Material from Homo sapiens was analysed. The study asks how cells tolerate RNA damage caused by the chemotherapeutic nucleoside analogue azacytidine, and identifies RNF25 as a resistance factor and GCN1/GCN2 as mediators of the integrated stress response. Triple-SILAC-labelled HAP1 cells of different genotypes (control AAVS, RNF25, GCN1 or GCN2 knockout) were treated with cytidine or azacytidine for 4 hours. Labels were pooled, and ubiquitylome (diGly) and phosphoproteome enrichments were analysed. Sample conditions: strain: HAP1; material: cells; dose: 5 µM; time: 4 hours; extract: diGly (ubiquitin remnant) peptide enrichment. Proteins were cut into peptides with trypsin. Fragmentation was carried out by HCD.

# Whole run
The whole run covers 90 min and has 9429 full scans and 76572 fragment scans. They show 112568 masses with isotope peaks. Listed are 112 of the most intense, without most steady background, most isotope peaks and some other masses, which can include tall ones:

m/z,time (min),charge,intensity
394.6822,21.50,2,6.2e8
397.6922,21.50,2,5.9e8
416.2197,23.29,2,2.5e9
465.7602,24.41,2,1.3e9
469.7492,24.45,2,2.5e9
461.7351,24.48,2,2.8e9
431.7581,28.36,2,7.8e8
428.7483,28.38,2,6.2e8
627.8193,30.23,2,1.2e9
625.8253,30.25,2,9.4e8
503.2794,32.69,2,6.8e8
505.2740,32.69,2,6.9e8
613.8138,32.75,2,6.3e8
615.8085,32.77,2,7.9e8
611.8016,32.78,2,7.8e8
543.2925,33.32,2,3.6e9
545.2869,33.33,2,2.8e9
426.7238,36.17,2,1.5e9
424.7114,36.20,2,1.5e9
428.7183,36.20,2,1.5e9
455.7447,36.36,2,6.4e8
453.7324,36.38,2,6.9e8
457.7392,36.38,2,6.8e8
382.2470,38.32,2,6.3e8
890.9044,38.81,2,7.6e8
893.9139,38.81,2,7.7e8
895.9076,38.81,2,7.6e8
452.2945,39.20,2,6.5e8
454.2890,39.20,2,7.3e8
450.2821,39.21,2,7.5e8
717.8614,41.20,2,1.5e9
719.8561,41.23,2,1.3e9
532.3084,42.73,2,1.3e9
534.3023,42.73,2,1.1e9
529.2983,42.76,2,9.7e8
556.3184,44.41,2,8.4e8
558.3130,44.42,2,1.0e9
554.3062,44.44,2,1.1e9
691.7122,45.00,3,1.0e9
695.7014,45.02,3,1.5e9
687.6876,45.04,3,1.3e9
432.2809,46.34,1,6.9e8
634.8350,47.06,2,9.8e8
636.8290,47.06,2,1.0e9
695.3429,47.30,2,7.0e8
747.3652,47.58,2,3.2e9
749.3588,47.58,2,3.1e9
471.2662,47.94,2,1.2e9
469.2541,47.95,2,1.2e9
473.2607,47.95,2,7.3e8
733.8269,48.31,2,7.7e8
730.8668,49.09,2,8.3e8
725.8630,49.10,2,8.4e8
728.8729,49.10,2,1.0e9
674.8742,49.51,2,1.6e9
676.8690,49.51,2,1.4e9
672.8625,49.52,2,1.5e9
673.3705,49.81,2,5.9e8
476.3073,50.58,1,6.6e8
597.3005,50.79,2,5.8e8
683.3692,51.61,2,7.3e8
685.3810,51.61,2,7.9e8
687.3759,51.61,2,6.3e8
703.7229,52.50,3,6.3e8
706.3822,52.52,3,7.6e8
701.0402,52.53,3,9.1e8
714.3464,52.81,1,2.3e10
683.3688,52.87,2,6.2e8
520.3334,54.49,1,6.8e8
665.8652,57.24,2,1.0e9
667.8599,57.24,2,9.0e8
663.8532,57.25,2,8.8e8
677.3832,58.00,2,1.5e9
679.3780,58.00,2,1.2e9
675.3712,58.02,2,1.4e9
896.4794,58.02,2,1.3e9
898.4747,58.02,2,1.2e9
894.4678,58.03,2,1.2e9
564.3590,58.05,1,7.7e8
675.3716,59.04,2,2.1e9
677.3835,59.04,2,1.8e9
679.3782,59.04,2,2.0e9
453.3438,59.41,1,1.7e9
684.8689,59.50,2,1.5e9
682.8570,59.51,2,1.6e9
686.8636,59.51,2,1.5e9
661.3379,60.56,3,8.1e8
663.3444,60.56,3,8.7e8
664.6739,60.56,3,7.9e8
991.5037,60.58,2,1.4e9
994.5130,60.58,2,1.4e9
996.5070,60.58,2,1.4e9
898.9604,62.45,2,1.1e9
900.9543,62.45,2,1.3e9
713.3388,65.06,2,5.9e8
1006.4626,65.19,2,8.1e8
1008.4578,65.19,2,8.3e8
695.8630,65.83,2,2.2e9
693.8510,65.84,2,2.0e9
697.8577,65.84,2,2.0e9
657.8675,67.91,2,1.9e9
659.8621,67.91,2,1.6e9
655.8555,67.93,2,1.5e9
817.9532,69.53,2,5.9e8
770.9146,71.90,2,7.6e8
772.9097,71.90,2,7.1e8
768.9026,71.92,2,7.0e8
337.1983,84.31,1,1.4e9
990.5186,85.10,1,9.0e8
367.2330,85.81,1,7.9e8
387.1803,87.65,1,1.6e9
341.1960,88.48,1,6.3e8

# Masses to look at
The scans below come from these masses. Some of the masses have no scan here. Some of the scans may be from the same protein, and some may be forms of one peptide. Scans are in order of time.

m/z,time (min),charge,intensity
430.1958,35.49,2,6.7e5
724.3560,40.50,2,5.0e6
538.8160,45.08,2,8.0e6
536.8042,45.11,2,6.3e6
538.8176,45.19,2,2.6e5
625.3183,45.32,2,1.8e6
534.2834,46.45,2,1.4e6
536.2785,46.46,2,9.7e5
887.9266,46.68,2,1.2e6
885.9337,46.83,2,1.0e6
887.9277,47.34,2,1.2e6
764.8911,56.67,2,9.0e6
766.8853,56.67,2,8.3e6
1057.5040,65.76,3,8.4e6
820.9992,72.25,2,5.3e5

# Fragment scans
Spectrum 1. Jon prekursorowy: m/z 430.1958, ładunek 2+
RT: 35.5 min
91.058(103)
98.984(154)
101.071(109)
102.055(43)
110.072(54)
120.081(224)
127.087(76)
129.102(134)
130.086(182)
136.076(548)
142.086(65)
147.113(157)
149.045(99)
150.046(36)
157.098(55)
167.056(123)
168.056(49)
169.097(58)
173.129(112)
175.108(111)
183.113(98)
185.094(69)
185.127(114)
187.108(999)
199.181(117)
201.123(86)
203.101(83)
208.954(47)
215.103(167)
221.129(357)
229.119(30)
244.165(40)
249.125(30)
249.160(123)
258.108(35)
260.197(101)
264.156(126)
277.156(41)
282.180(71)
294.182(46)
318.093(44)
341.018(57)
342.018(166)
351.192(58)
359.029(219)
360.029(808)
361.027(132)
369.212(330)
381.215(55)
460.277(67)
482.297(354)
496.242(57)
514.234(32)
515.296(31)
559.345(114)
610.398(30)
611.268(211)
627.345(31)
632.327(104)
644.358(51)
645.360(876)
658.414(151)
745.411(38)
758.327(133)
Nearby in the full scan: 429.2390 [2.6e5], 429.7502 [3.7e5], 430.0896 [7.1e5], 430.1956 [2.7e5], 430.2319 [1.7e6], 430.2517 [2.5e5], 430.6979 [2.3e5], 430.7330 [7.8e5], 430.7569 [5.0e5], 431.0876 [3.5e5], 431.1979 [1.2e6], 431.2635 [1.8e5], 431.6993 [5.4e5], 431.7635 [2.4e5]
Best candidate: TFDDSFK, probability 0.99
Source protein: Nesprin-2 (SYNE2, Q8WXH0)
Peaks accounted for:
120.081  immonium F
129.102  y1-H2O
130.086  y1-NH3
147.113  y1
221.129  a2
249.125  b2
277.156  y2-NH3
294.182  y2
381.215  y3
496.242  y4
611.268  y5
758.327  y6

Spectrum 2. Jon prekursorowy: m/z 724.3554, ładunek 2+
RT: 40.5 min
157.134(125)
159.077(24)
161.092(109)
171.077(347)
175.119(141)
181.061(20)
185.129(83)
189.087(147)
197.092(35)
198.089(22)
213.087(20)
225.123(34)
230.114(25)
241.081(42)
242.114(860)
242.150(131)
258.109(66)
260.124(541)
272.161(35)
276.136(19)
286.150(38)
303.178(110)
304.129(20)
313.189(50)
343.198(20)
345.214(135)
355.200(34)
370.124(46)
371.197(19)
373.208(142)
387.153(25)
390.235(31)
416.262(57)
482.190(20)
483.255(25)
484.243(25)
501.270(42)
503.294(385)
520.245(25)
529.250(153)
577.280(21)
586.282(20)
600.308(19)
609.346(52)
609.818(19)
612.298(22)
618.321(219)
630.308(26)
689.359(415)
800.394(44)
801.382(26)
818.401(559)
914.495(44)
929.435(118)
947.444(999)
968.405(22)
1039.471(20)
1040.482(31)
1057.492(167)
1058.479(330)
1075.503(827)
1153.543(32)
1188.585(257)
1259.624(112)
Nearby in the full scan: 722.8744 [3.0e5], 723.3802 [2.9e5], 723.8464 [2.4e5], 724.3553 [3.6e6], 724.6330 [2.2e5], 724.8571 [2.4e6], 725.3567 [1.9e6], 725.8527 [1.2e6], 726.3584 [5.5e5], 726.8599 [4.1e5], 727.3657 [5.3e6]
Best candidate: TSALQEEADSIQR, probability 0.99
Source protein: Nesprin-2 (SYNE2, Q8WXH0)
Peaks accounted for:
157.134  AL-CO internal
159.077  SA internal
161.092  a2
171.077  b2-H2O
175.119  y1
185.129  AL internal
189.087  b2
230.114  QE-CO internal
242.114  b3-H2O
242.150  LQ internal
258.109  QE internal
260.124  b3
272.161  SAL internal
286.150  y2-NH3
303.178  y2
313.189  ALQ internal
345.214  a4
355.200  b4-H2O
373.208  b4
387.153  QEE internal
416.262  y3
483.255  b5-H2O
484.243  b5-NH3
501.270  b5
503.294  y4
529.250  y9-H2O²⁺
586.282  y10-NH3²⁺
600.308  y5-H2O
612.298  b6-H2O
618.321  y5
630.308  b6
689.359  y6
800.394  y7-H2O
801.382  y7-NH3
818.401  y7
929.435  y8-H2O
947.444  y8
1057.492  y9-H2O
1058.479  y9-NH3
1075.503  y9
1188.585  y10
1259.624  y11

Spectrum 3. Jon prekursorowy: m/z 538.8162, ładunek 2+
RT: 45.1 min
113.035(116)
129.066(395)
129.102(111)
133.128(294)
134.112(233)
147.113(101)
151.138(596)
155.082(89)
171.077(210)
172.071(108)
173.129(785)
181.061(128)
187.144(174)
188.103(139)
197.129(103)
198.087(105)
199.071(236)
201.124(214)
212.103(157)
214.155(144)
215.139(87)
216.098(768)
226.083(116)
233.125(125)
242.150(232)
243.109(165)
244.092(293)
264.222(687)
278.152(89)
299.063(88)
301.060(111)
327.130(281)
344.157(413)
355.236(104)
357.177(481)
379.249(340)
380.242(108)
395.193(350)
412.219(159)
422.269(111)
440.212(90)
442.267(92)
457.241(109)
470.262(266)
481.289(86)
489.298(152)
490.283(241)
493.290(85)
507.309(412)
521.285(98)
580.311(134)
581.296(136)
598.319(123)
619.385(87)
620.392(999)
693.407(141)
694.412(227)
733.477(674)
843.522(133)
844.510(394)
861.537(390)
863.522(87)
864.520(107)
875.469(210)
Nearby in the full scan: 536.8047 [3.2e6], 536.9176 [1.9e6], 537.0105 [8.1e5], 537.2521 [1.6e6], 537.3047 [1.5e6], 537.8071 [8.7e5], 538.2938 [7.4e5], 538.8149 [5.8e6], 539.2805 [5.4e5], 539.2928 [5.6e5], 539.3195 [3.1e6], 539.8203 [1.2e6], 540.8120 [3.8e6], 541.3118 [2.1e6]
Best candidate: TNQLLQDIK(+4), probability 0.99
Source protein: Nesprin-2 (SYNE2, Q8WXH0)
Peaks accounted for:
133.128  y1-H2O
134.112  y1-NH3
151.138  y1
188.103  a2
198.087  b2-H2O
199.071  b2-NH3
214.155  QL-CO internal
216.098  b2
242.150  QL internal
243.109  NQ internal
244.092  QD internal
264.222  y2
327.130  b3-NH3
344.157  b3
355.236  QLL internal
357.177  LQD internal
379.249  y3
422.269  y7-H2O²⁺
440.212  b4-NH3
457.241  b4
470.262  LLQD internal
489.298  y4-H2O
490.283  y4-NH3
507.309  y4
620.392  y5
733.477  y6
843.522  y7-H2O
844.510  y7-NH3
861.537  y7

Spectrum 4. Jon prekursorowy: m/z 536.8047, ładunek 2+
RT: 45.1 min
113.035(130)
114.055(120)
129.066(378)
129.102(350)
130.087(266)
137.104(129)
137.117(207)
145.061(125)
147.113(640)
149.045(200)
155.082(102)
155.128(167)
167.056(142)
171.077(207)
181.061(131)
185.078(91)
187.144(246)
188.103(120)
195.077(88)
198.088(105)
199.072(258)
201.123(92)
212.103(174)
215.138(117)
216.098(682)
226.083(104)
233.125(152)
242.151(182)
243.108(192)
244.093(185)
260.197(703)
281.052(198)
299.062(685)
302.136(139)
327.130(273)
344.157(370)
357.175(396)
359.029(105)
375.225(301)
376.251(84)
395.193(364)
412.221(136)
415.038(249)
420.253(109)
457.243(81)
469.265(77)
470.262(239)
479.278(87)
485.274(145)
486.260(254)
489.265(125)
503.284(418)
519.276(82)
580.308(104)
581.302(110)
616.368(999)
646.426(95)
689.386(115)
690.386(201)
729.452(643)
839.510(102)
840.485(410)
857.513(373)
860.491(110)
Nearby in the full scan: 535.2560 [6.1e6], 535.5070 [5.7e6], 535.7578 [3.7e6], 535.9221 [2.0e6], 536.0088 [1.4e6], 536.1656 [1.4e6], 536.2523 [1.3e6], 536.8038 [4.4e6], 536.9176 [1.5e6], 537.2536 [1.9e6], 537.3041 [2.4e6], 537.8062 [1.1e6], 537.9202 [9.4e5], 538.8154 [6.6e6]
Against scan 3, this peptide measures about 4.02 Da lighter. Recurring here: that scan's b2, b3 and b4. Moved by the same mass: scan 3's y1 to 147.113, y2 to 260.197, y3 to 375.225, y4 to 503.284, y5 to 616.368.
Best candidate: TNQLLQDIK, probability 0.99
Source protein: Nesprin-2 (SYNE2, Q8WXH0)
Peaks accounted for:
129.102  y1-H2O
130.087  y1-NH3
147.113  y1
188.103  a2
198.088  b2-H2O
199.072  b2-NH3
216.098  b2
242.151  QL internal
243.108  NQ internal
244.093  QD internal
260.197  y2
327.130  b3-NH3
344.157  b3
357.175  LQD internal
375.225  y3
420.253  y7-H2O²⁺
457.243  b4
470.262  LLQD internal
485.274  y4-H2O
486.260  y4-NH3
503.284  y4
616.368  y5
729.452  y6
840.485  y7-NH3
857.513  y7

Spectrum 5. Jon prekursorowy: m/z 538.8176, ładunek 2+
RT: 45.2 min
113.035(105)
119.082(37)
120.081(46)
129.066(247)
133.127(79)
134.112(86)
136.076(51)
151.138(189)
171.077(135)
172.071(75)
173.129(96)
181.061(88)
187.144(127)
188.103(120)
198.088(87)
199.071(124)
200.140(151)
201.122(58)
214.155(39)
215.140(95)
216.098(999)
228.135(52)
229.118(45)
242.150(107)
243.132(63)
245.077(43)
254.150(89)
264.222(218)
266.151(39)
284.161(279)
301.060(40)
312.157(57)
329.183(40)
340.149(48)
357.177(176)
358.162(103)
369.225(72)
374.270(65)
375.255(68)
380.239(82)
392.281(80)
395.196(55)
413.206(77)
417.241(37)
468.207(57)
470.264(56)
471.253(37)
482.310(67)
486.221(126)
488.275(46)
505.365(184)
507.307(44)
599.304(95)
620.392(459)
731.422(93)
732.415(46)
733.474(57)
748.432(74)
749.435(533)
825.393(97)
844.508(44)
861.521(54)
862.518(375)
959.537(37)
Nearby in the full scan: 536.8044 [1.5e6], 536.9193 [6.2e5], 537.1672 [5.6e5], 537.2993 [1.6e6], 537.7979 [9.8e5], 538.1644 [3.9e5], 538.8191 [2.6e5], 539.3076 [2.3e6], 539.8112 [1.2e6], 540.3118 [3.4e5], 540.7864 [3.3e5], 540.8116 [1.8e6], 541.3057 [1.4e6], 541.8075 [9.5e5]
Same precursor as scan 3 and at about the same time. Recurring here: scan 3's b2, y1, y2, y4, y5 and y6.
Best candidate: TNQLLQDIK(+4), probability 0.75; TNQLLDQIK(+4), probability 0.25
Two adjacent residues could be the other way round.
Source protein: Nesprin-2 (SYNE2, Q8WXH0), if the peptide is right
Peaks accounted for (top candidate):
133.127  y1-H2O
134.112  y1-NH3
151.138  y1
188.103  a2
198.088  b2-H2O
199.071  b2-NH3
216.098  b2
264.222  y2
357.177  LQD internal
470.264  LLQD internal
507.307  y4
620.392  y5
733.474  y6
844.508  y7-NH3

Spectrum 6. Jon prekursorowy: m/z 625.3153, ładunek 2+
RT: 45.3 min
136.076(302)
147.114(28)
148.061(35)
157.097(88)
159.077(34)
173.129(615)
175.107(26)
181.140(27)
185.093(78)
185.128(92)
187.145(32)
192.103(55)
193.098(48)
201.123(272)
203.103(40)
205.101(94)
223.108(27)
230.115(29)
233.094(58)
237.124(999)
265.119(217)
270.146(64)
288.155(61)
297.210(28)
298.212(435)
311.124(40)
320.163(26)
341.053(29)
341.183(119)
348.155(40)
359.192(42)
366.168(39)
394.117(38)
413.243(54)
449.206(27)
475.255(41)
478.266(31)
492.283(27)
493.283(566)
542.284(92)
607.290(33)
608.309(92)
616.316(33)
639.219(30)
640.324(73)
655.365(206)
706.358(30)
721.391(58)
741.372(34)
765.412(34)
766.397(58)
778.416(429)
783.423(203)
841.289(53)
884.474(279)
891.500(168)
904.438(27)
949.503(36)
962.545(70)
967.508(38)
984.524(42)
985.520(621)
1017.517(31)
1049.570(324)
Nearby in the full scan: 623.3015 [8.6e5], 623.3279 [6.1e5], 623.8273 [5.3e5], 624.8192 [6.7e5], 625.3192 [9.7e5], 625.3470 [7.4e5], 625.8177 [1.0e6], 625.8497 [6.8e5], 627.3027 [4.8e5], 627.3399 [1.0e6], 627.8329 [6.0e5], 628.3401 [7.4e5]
Best candidate: TYTTQLEDLR(+10), probability 0.90
Source protein: Nesprin-2 (SYNE2, Q8WXH0)
Peaks accounted for:
136.076  immonium Y
175.107  TT-CO internal
185.093  TT-H2O internal
185.128  y1
203.103  TT internal
230.115  TQ internal
237.124  a2
265.119  b2
298.212  y2
348.155  b3-H2O
366.168  b3
413.243  y3
449.206  b4-H2O
542.284  y4
616.316  parent-H2O²⁺
655.365  y5
765.412  y6-H2O
766.397  y6-NH3
783.423  y6
884.474  y7
967.508  y8-H2O
985.520  y8

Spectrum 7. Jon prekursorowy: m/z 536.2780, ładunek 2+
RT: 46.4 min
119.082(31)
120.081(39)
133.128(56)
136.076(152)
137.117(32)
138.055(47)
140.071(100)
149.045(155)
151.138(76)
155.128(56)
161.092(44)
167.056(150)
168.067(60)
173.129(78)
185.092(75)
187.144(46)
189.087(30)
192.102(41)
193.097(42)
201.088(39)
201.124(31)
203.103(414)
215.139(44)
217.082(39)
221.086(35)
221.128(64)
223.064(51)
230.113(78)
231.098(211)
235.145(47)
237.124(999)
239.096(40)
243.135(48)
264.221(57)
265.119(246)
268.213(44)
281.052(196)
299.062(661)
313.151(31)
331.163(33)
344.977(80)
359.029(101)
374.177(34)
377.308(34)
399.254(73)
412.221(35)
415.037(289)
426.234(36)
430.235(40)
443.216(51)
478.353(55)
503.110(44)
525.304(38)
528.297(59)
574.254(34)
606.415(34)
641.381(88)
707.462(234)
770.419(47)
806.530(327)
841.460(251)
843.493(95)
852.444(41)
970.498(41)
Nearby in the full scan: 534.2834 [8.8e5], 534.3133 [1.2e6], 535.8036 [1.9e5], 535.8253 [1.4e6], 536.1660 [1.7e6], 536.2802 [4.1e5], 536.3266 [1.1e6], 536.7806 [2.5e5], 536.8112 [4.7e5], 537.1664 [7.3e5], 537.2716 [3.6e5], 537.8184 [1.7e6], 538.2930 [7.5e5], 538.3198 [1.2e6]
Best candidate: TEAELEMLK(+8), probability 0.99
Source protein: Nesprin-2 (SYNE2, Q8WXH0)
Peaks accounted for:
137.117  y1-H2O
155.128  y1
203.103  a2
231.098  b2
268.213  y2
399.254  y3
528.297  y4
641.381  y5
770.419  y6
841.460  y7
970.498  y8

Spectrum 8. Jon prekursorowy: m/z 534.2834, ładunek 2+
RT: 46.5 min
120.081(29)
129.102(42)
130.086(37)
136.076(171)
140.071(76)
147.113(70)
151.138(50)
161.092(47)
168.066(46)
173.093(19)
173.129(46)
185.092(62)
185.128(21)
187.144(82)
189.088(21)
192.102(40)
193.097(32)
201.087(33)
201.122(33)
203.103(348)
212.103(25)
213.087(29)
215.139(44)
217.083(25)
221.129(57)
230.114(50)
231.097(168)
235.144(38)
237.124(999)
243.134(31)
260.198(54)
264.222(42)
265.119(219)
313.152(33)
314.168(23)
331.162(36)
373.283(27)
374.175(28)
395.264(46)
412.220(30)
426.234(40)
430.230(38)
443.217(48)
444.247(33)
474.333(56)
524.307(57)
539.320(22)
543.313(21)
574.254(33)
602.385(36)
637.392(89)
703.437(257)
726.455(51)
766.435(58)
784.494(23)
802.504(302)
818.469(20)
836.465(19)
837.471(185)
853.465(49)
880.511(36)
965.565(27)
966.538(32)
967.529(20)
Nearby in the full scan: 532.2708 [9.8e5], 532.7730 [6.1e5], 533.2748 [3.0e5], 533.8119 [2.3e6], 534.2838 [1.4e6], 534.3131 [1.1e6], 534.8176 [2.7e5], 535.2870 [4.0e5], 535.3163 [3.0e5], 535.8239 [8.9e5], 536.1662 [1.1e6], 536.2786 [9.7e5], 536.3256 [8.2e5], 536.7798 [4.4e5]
Relative to scan 7, this peptide measures about 3.99 Da lighter. Recurring here: scan 7's b2. Moved by the same mass: scan 7's y1 to 151.138, y2 to 264.222, y3 to 395.264, y4 to 524.307, y5 to 637.392.
Best candidate: TEAELEMLK(+4), probability 0.99
Source protein: Nesprin-2 (SYNE2, Q8WXH0)
Peaks accounted for:
151.138  y1
203.103  a2
213.087  b2-H2O
231.097  b2
264.222  y2
374.175  LEM internal
395.264  y3
443.217  EAEL internal
524.307  y4
637.392  y5
766.435  y6
837.471  y7

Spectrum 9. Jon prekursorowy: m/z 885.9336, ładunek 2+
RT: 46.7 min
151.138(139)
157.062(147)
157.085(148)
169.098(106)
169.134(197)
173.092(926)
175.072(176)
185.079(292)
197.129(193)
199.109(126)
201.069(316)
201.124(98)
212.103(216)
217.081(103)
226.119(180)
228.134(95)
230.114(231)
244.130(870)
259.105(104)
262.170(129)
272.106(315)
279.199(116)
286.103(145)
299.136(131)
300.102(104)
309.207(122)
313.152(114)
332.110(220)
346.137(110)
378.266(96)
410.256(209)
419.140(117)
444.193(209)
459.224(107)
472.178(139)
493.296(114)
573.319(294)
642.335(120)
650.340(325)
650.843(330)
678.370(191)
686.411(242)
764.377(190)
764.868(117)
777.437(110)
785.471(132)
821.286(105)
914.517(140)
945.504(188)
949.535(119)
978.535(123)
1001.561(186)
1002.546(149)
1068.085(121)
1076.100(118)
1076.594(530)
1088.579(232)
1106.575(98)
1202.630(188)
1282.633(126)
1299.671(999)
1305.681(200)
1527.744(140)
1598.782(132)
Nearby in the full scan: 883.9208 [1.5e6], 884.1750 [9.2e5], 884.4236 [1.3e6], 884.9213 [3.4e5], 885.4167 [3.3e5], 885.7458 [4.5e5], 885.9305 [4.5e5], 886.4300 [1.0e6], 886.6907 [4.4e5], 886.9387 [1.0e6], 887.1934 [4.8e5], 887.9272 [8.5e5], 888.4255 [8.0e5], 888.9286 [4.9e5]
Best candidate: TAAC[+125.0477]PNSSEVLYTSAK[+4.0251], probability 0.90
Source protein: Nesprin-2 (SYNE2, Q8WXH0)
Peaks accounted for:
151.138  y1
157.062  SS-H2O internal
173.092  b2
175.072  SS internal
212.103  PN internal
217.081  SE internal
226.119  b3-H2O
244.130  b3
272.106  AC[+125.0477]-CO internal
299.136  PNS internal
300.102  AC[+125.0477] internal
309.207  y3
410.256  y4
573.319  y5
650.340  y12²⁺
650.843  y12²⁺ iso1
686.411  y6
764.377  y13²⁺
785.471  y7
914.517  y8
1001.561  y9
1088.579  y10
1202.630  y11
1282.633  y12-NH3
1299.671  y12
1527.744  y13
1598.782  y14

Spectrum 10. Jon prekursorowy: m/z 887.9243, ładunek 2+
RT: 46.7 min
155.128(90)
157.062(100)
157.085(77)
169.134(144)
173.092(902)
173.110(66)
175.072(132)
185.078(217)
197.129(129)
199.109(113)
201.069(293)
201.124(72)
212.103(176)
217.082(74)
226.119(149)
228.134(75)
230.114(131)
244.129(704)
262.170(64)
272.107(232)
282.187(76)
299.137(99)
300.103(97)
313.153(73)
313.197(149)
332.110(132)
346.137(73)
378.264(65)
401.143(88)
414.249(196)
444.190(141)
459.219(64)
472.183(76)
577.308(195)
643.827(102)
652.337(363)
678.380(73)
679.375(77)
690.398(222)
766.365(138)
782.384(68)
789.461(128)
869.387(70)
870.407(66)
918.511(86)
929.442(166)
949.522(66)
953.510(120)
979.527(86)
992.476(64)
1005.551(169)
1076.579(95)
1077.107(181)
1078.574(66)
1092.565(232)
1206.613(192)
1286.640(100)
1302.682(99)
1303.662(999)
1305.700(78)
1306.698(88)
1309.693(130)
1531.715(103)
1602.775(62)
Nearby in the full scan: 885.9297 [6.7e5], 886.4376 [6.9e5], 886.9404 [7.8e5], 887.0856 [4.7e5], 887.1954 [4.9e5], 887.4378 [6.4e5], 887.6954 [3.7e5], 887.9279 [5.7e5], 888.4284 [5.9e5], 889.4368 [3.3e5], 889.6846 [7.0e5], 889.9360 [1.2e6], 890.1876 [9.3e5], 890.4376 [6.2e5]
Relative to scan 9, the neutral mass is about 3.98 Da heavier. Recurring here: that scan's b2 and b3. Shifted by that mass: scan 9's y3 to 313.197, y5 to 577.308, y6 to 690.398, y7 to 789.461, y8 to 918.511.
Best candidate: TAAC[+125.0477]PNSSEVLYTSAK[+8.0142], probability 0.90
Source protein: Nesprin-2 (SYNE2, Q8WXH0)
Peaks accounted for:
155.128  y1
157.062  SS-H2O internal
173.092  b2
175.072  SS internal
212.103  PN internal
217.082  SE internal
226.119  b3-H2O
244.129  b3
272.107  AC[+125.0477]-CO internal
299.137  PNS internal
300.103  AC[+125.0477] internal
313.197  y3
414.249  y4
444.190  a4
472.183  b4
577.308  y5
643.827  y12-NH3²⁺
652.337  y12²⁺
690.398  y6
766.365  y13²⁺
789.461  y7
918.511  y8
1005.551  y9
1092.565  y10
1206.613  y11
1286.640  y12-NH3
1303.662  y12
1531.715  y13
1602.775  y14

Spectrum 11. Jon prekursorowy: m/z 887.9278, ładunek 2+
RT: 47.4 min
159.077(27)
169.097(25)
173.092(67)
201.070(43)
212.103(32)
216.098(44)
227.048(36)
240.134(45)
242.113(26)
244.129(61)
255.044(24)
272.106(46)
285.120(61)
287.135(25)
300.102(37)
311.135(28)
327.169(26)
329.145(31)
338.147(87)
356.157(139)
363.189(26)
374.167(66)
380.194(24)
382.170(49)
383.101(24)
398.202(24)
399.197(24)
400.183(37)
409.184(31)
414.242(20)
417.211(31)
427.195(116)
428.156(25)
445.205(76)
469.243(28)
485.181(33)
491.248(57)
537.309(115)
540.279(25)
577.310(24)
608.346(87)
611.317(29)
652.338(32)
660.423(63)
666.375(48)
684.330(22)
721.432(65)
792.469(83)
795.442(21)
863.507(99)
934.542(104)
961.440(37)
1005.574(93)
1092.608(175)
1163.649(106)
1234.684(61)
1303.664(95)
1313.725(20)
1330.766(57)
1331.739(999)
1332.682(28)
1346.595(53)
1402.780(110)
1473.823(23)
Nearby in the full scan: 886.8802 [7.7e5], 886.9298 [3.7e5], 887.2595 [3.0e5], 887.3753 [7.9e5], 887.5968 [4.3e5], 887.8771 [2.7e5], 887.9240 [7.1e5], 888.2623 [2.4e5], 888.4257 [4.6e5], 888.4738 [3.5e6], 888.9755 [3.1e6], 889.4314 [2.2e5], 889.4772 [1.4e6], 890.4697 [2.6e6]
Best candidate: TAAC[+125.0477]PNSSEVLYTSAK[+8.0142], probability 0.45
Source protein: Nesprin-2 (SYNE2, Q8WXH0), if the peptide is right
Peaks accounted for:
173.092  b2
244.129  b3
414.242  y4
577.310  y5
652.338  y12²⁺
1303.664  y12

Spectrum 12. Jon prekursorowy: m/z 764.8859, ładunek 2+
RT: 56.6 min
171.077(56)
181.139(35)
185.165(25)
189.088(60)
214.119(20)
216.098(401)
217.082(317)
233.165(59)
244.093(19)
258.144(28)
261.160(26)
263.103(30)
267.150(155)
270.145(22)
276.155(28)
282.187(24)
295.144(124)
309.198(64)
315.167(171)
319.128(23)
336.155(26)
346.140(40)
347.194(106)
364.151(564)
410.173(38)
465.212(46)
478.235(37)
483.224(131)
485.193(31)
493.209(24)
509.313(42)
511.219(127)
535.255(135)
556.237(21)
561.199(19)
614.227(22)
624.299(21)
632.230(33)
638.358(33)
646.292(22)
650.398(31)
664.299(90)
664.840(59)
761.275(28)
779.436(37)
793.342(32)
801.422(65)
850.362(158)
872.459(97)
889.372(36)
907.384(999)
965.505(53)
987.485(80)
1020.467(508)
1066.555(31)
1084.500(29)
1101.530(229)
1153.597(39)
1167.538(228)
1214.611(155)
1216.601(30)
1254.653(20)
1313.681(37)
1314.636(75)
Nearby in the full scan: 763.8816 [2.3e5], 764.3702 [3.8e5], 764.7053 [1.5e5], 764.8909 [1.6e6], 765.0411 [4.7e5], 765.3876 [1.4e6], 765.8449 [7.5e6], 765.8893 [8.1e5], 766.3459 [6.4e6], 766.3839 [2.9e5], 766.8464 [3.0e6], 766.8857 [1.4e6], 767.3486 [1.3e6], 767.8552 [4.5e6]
Best candidate: TNVLNDAYENLTR(+6), probability 0.99
Source protein: Nesprin-2 (SYNE2, Q8WXH0)
Peaks accounted for:
181.139  y1
216.098  b2
282.187  y2
315.167  b3
346.140  AYE-H2O internal
364.151  AYE internal
509.313  y4
638.358  y5
801.422  y6
872.459  y7
987.485  y8
1020.467  b9
1084.500  y9-NH3
1101.530  y9
1214.611  y10
1313.681  y11

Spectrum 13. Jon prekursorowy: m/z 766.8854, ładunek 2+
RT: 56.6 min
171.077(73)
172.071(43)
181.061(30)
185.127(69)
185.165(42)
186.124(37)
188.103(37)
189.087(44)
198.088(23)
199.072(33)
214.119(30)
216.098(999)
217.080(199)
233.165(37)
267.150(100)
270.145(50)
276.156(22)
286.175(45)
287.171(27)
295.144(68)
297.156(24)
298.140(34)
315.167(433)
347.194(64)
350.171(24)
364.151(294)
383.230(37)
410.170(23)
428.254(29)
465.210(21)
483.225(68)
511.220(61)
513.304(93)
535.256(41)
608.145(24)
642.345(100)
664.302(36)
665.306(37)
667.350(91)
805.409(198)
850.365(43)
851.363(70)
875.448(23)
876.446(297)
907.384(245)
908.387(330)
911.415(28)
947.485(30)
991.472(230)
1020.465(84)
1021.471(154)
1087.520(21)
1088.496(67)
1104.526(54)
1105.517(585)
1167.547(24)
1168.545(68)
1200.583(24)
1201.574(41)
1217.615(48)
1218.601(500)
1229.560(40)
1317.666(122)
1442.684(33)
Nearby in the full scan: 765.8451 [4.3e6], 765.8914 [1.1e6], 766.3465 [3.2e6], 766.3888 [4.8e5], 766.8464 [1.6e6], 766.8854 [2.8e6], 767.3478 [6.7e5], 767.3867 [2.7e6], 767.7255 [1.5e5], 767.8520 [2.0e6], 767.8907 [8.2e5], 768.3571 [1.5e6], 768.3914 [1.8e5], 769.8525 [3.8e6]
Relative to scan 12, the neutral mass is about 4.00 Da heavier. Shared peaks include scan 12's b2, b3 and b9. Moved by the same mass: scan 12's y4 to 513.304, y5 to 642.345, y6 to 805.409, y7 to 876.446, y8 to 991.472.
Best candidate: TNVLNDAYENLTR(+10), probability 0.99
Source protein: Nesprin-2 (SYNE2, Q8WXH0)
Peaks accounted for:
185.127  y1
186.124  NV-CO internal
188.103  a2
198.088  b2-H2O
199.072  b2-NH3
214.119  NV internal
216.098  b2
286.175  y2
287.171  a3
297.156  b3-H2O
298.140  b3-NH3
315.167  b3
364.151  AYE internal
428.254  b4
513.304  y4
642.345  y5
805.409  y6
876.446  y7
991.472  y8
1020.465  b9
1088.496  y9-NH3
1105.517  y9
1200.583  y10-H2O
1201.574  y10-NH3
1218.601  y10
1317.666  y11

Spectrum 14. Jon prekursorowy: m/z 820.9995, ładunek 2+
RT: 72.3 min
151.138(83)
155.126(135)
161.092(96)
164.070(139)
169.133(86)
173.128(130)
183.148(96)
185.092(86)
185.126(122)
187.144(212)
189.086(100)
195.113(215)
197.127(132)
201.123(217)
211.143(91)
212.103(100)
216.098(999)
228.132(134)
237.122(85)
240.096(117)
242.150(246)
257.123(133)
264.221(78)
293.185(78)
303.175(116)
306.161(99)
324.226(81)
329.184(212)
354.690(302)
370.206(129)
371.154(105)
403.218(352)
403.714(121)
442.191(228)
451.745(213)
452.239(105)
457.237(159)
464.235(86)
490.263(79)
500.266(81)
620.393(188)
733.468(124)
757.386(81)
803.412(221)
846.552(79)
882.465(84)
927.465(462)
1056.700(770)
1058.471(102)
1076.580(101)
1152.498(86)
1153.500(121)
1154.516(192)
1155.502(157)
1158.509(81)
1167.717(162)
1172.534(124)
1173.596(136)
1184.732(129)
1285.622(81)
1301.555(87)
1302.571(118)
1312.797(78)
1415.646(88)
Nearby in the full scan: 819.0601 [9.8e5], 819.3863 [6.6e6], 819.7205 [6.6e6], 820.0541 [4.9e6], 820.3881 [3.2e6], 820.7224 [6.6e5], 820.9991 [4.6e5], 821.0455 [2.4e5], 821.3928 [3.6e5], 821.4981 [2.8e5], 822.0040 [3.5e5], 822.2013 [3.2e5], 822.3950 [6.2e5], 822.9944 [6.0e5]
Best candidate: SQLQQPLLINLEIK(+4), probability 0.99
Source protein: Nesprin-2 (SYNE2, Q8WXH0)
Peaks accounted for:
151.138  y1
216.098  b2
264.221  y2
324.226  PLL internal
329.184  b3
370.206  QLQ internal
457.237  b4
620.393  y5
733.468  y6
846.552  y7
1056.700  y9
1167.717  y10-NH3
1184.732  y10
1312.797  y11

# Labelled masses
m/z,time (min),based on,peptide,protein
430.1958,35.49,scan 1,TFDDSFK,SYNE2
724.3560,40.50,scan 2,TSALQEEADSIQR,SYNE2
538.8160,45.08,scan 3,TNQLLQDIK(+4),SYNE2
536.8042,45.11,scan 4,TNQLLQDIK,SYNE2
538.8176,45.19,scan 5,TNQLLQDIK(+4) (uncertain),"SYNE2, if the peptide is right"
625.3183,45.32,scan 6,TYTTQLEDLR(+10),SYNE2
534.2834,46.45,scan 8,TEAELEMLK(+4),SYNE2
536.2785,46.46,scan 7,TEAELEMLK(+8),SYNE2
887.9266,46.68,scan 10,TAAC[+125.0477]PNSSEVLYTSAK[+8.0142],SYNE2
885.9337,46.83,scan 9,TAAC[+125.0477]PNSSEVLYTSAK[+4.0251],SYNE2
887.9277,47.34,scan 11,TAAC[+125.0477]PNSSEVLYTSAK[+8.0142] (only a guess),"SYNE2, if the peptide is right"
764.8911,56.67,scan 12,TNVLNDAYENLTR(+6),SYNE2
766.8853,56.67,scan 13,TNVLNDAYENLTR(+10),SYNE2
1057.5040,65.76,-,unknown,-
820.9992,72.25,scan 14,SQLQQPLLINLEIK(+4),SYNE2

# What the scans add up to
- Scans 1, 2, 3, 4, 6, 7, 8, 9, 10, 12, 13 and 14: 8 peptides of Nesprin-2 (SYNE2, Q8WXH0). These scans cover residues 2952-2964, 3110-3116, 3170-3183, 3248-3260, 3970-3978, 4500-4509, 6158-6173 and 6570-6578 of its 6885 residues. Scans 5 and 11 may belong here too.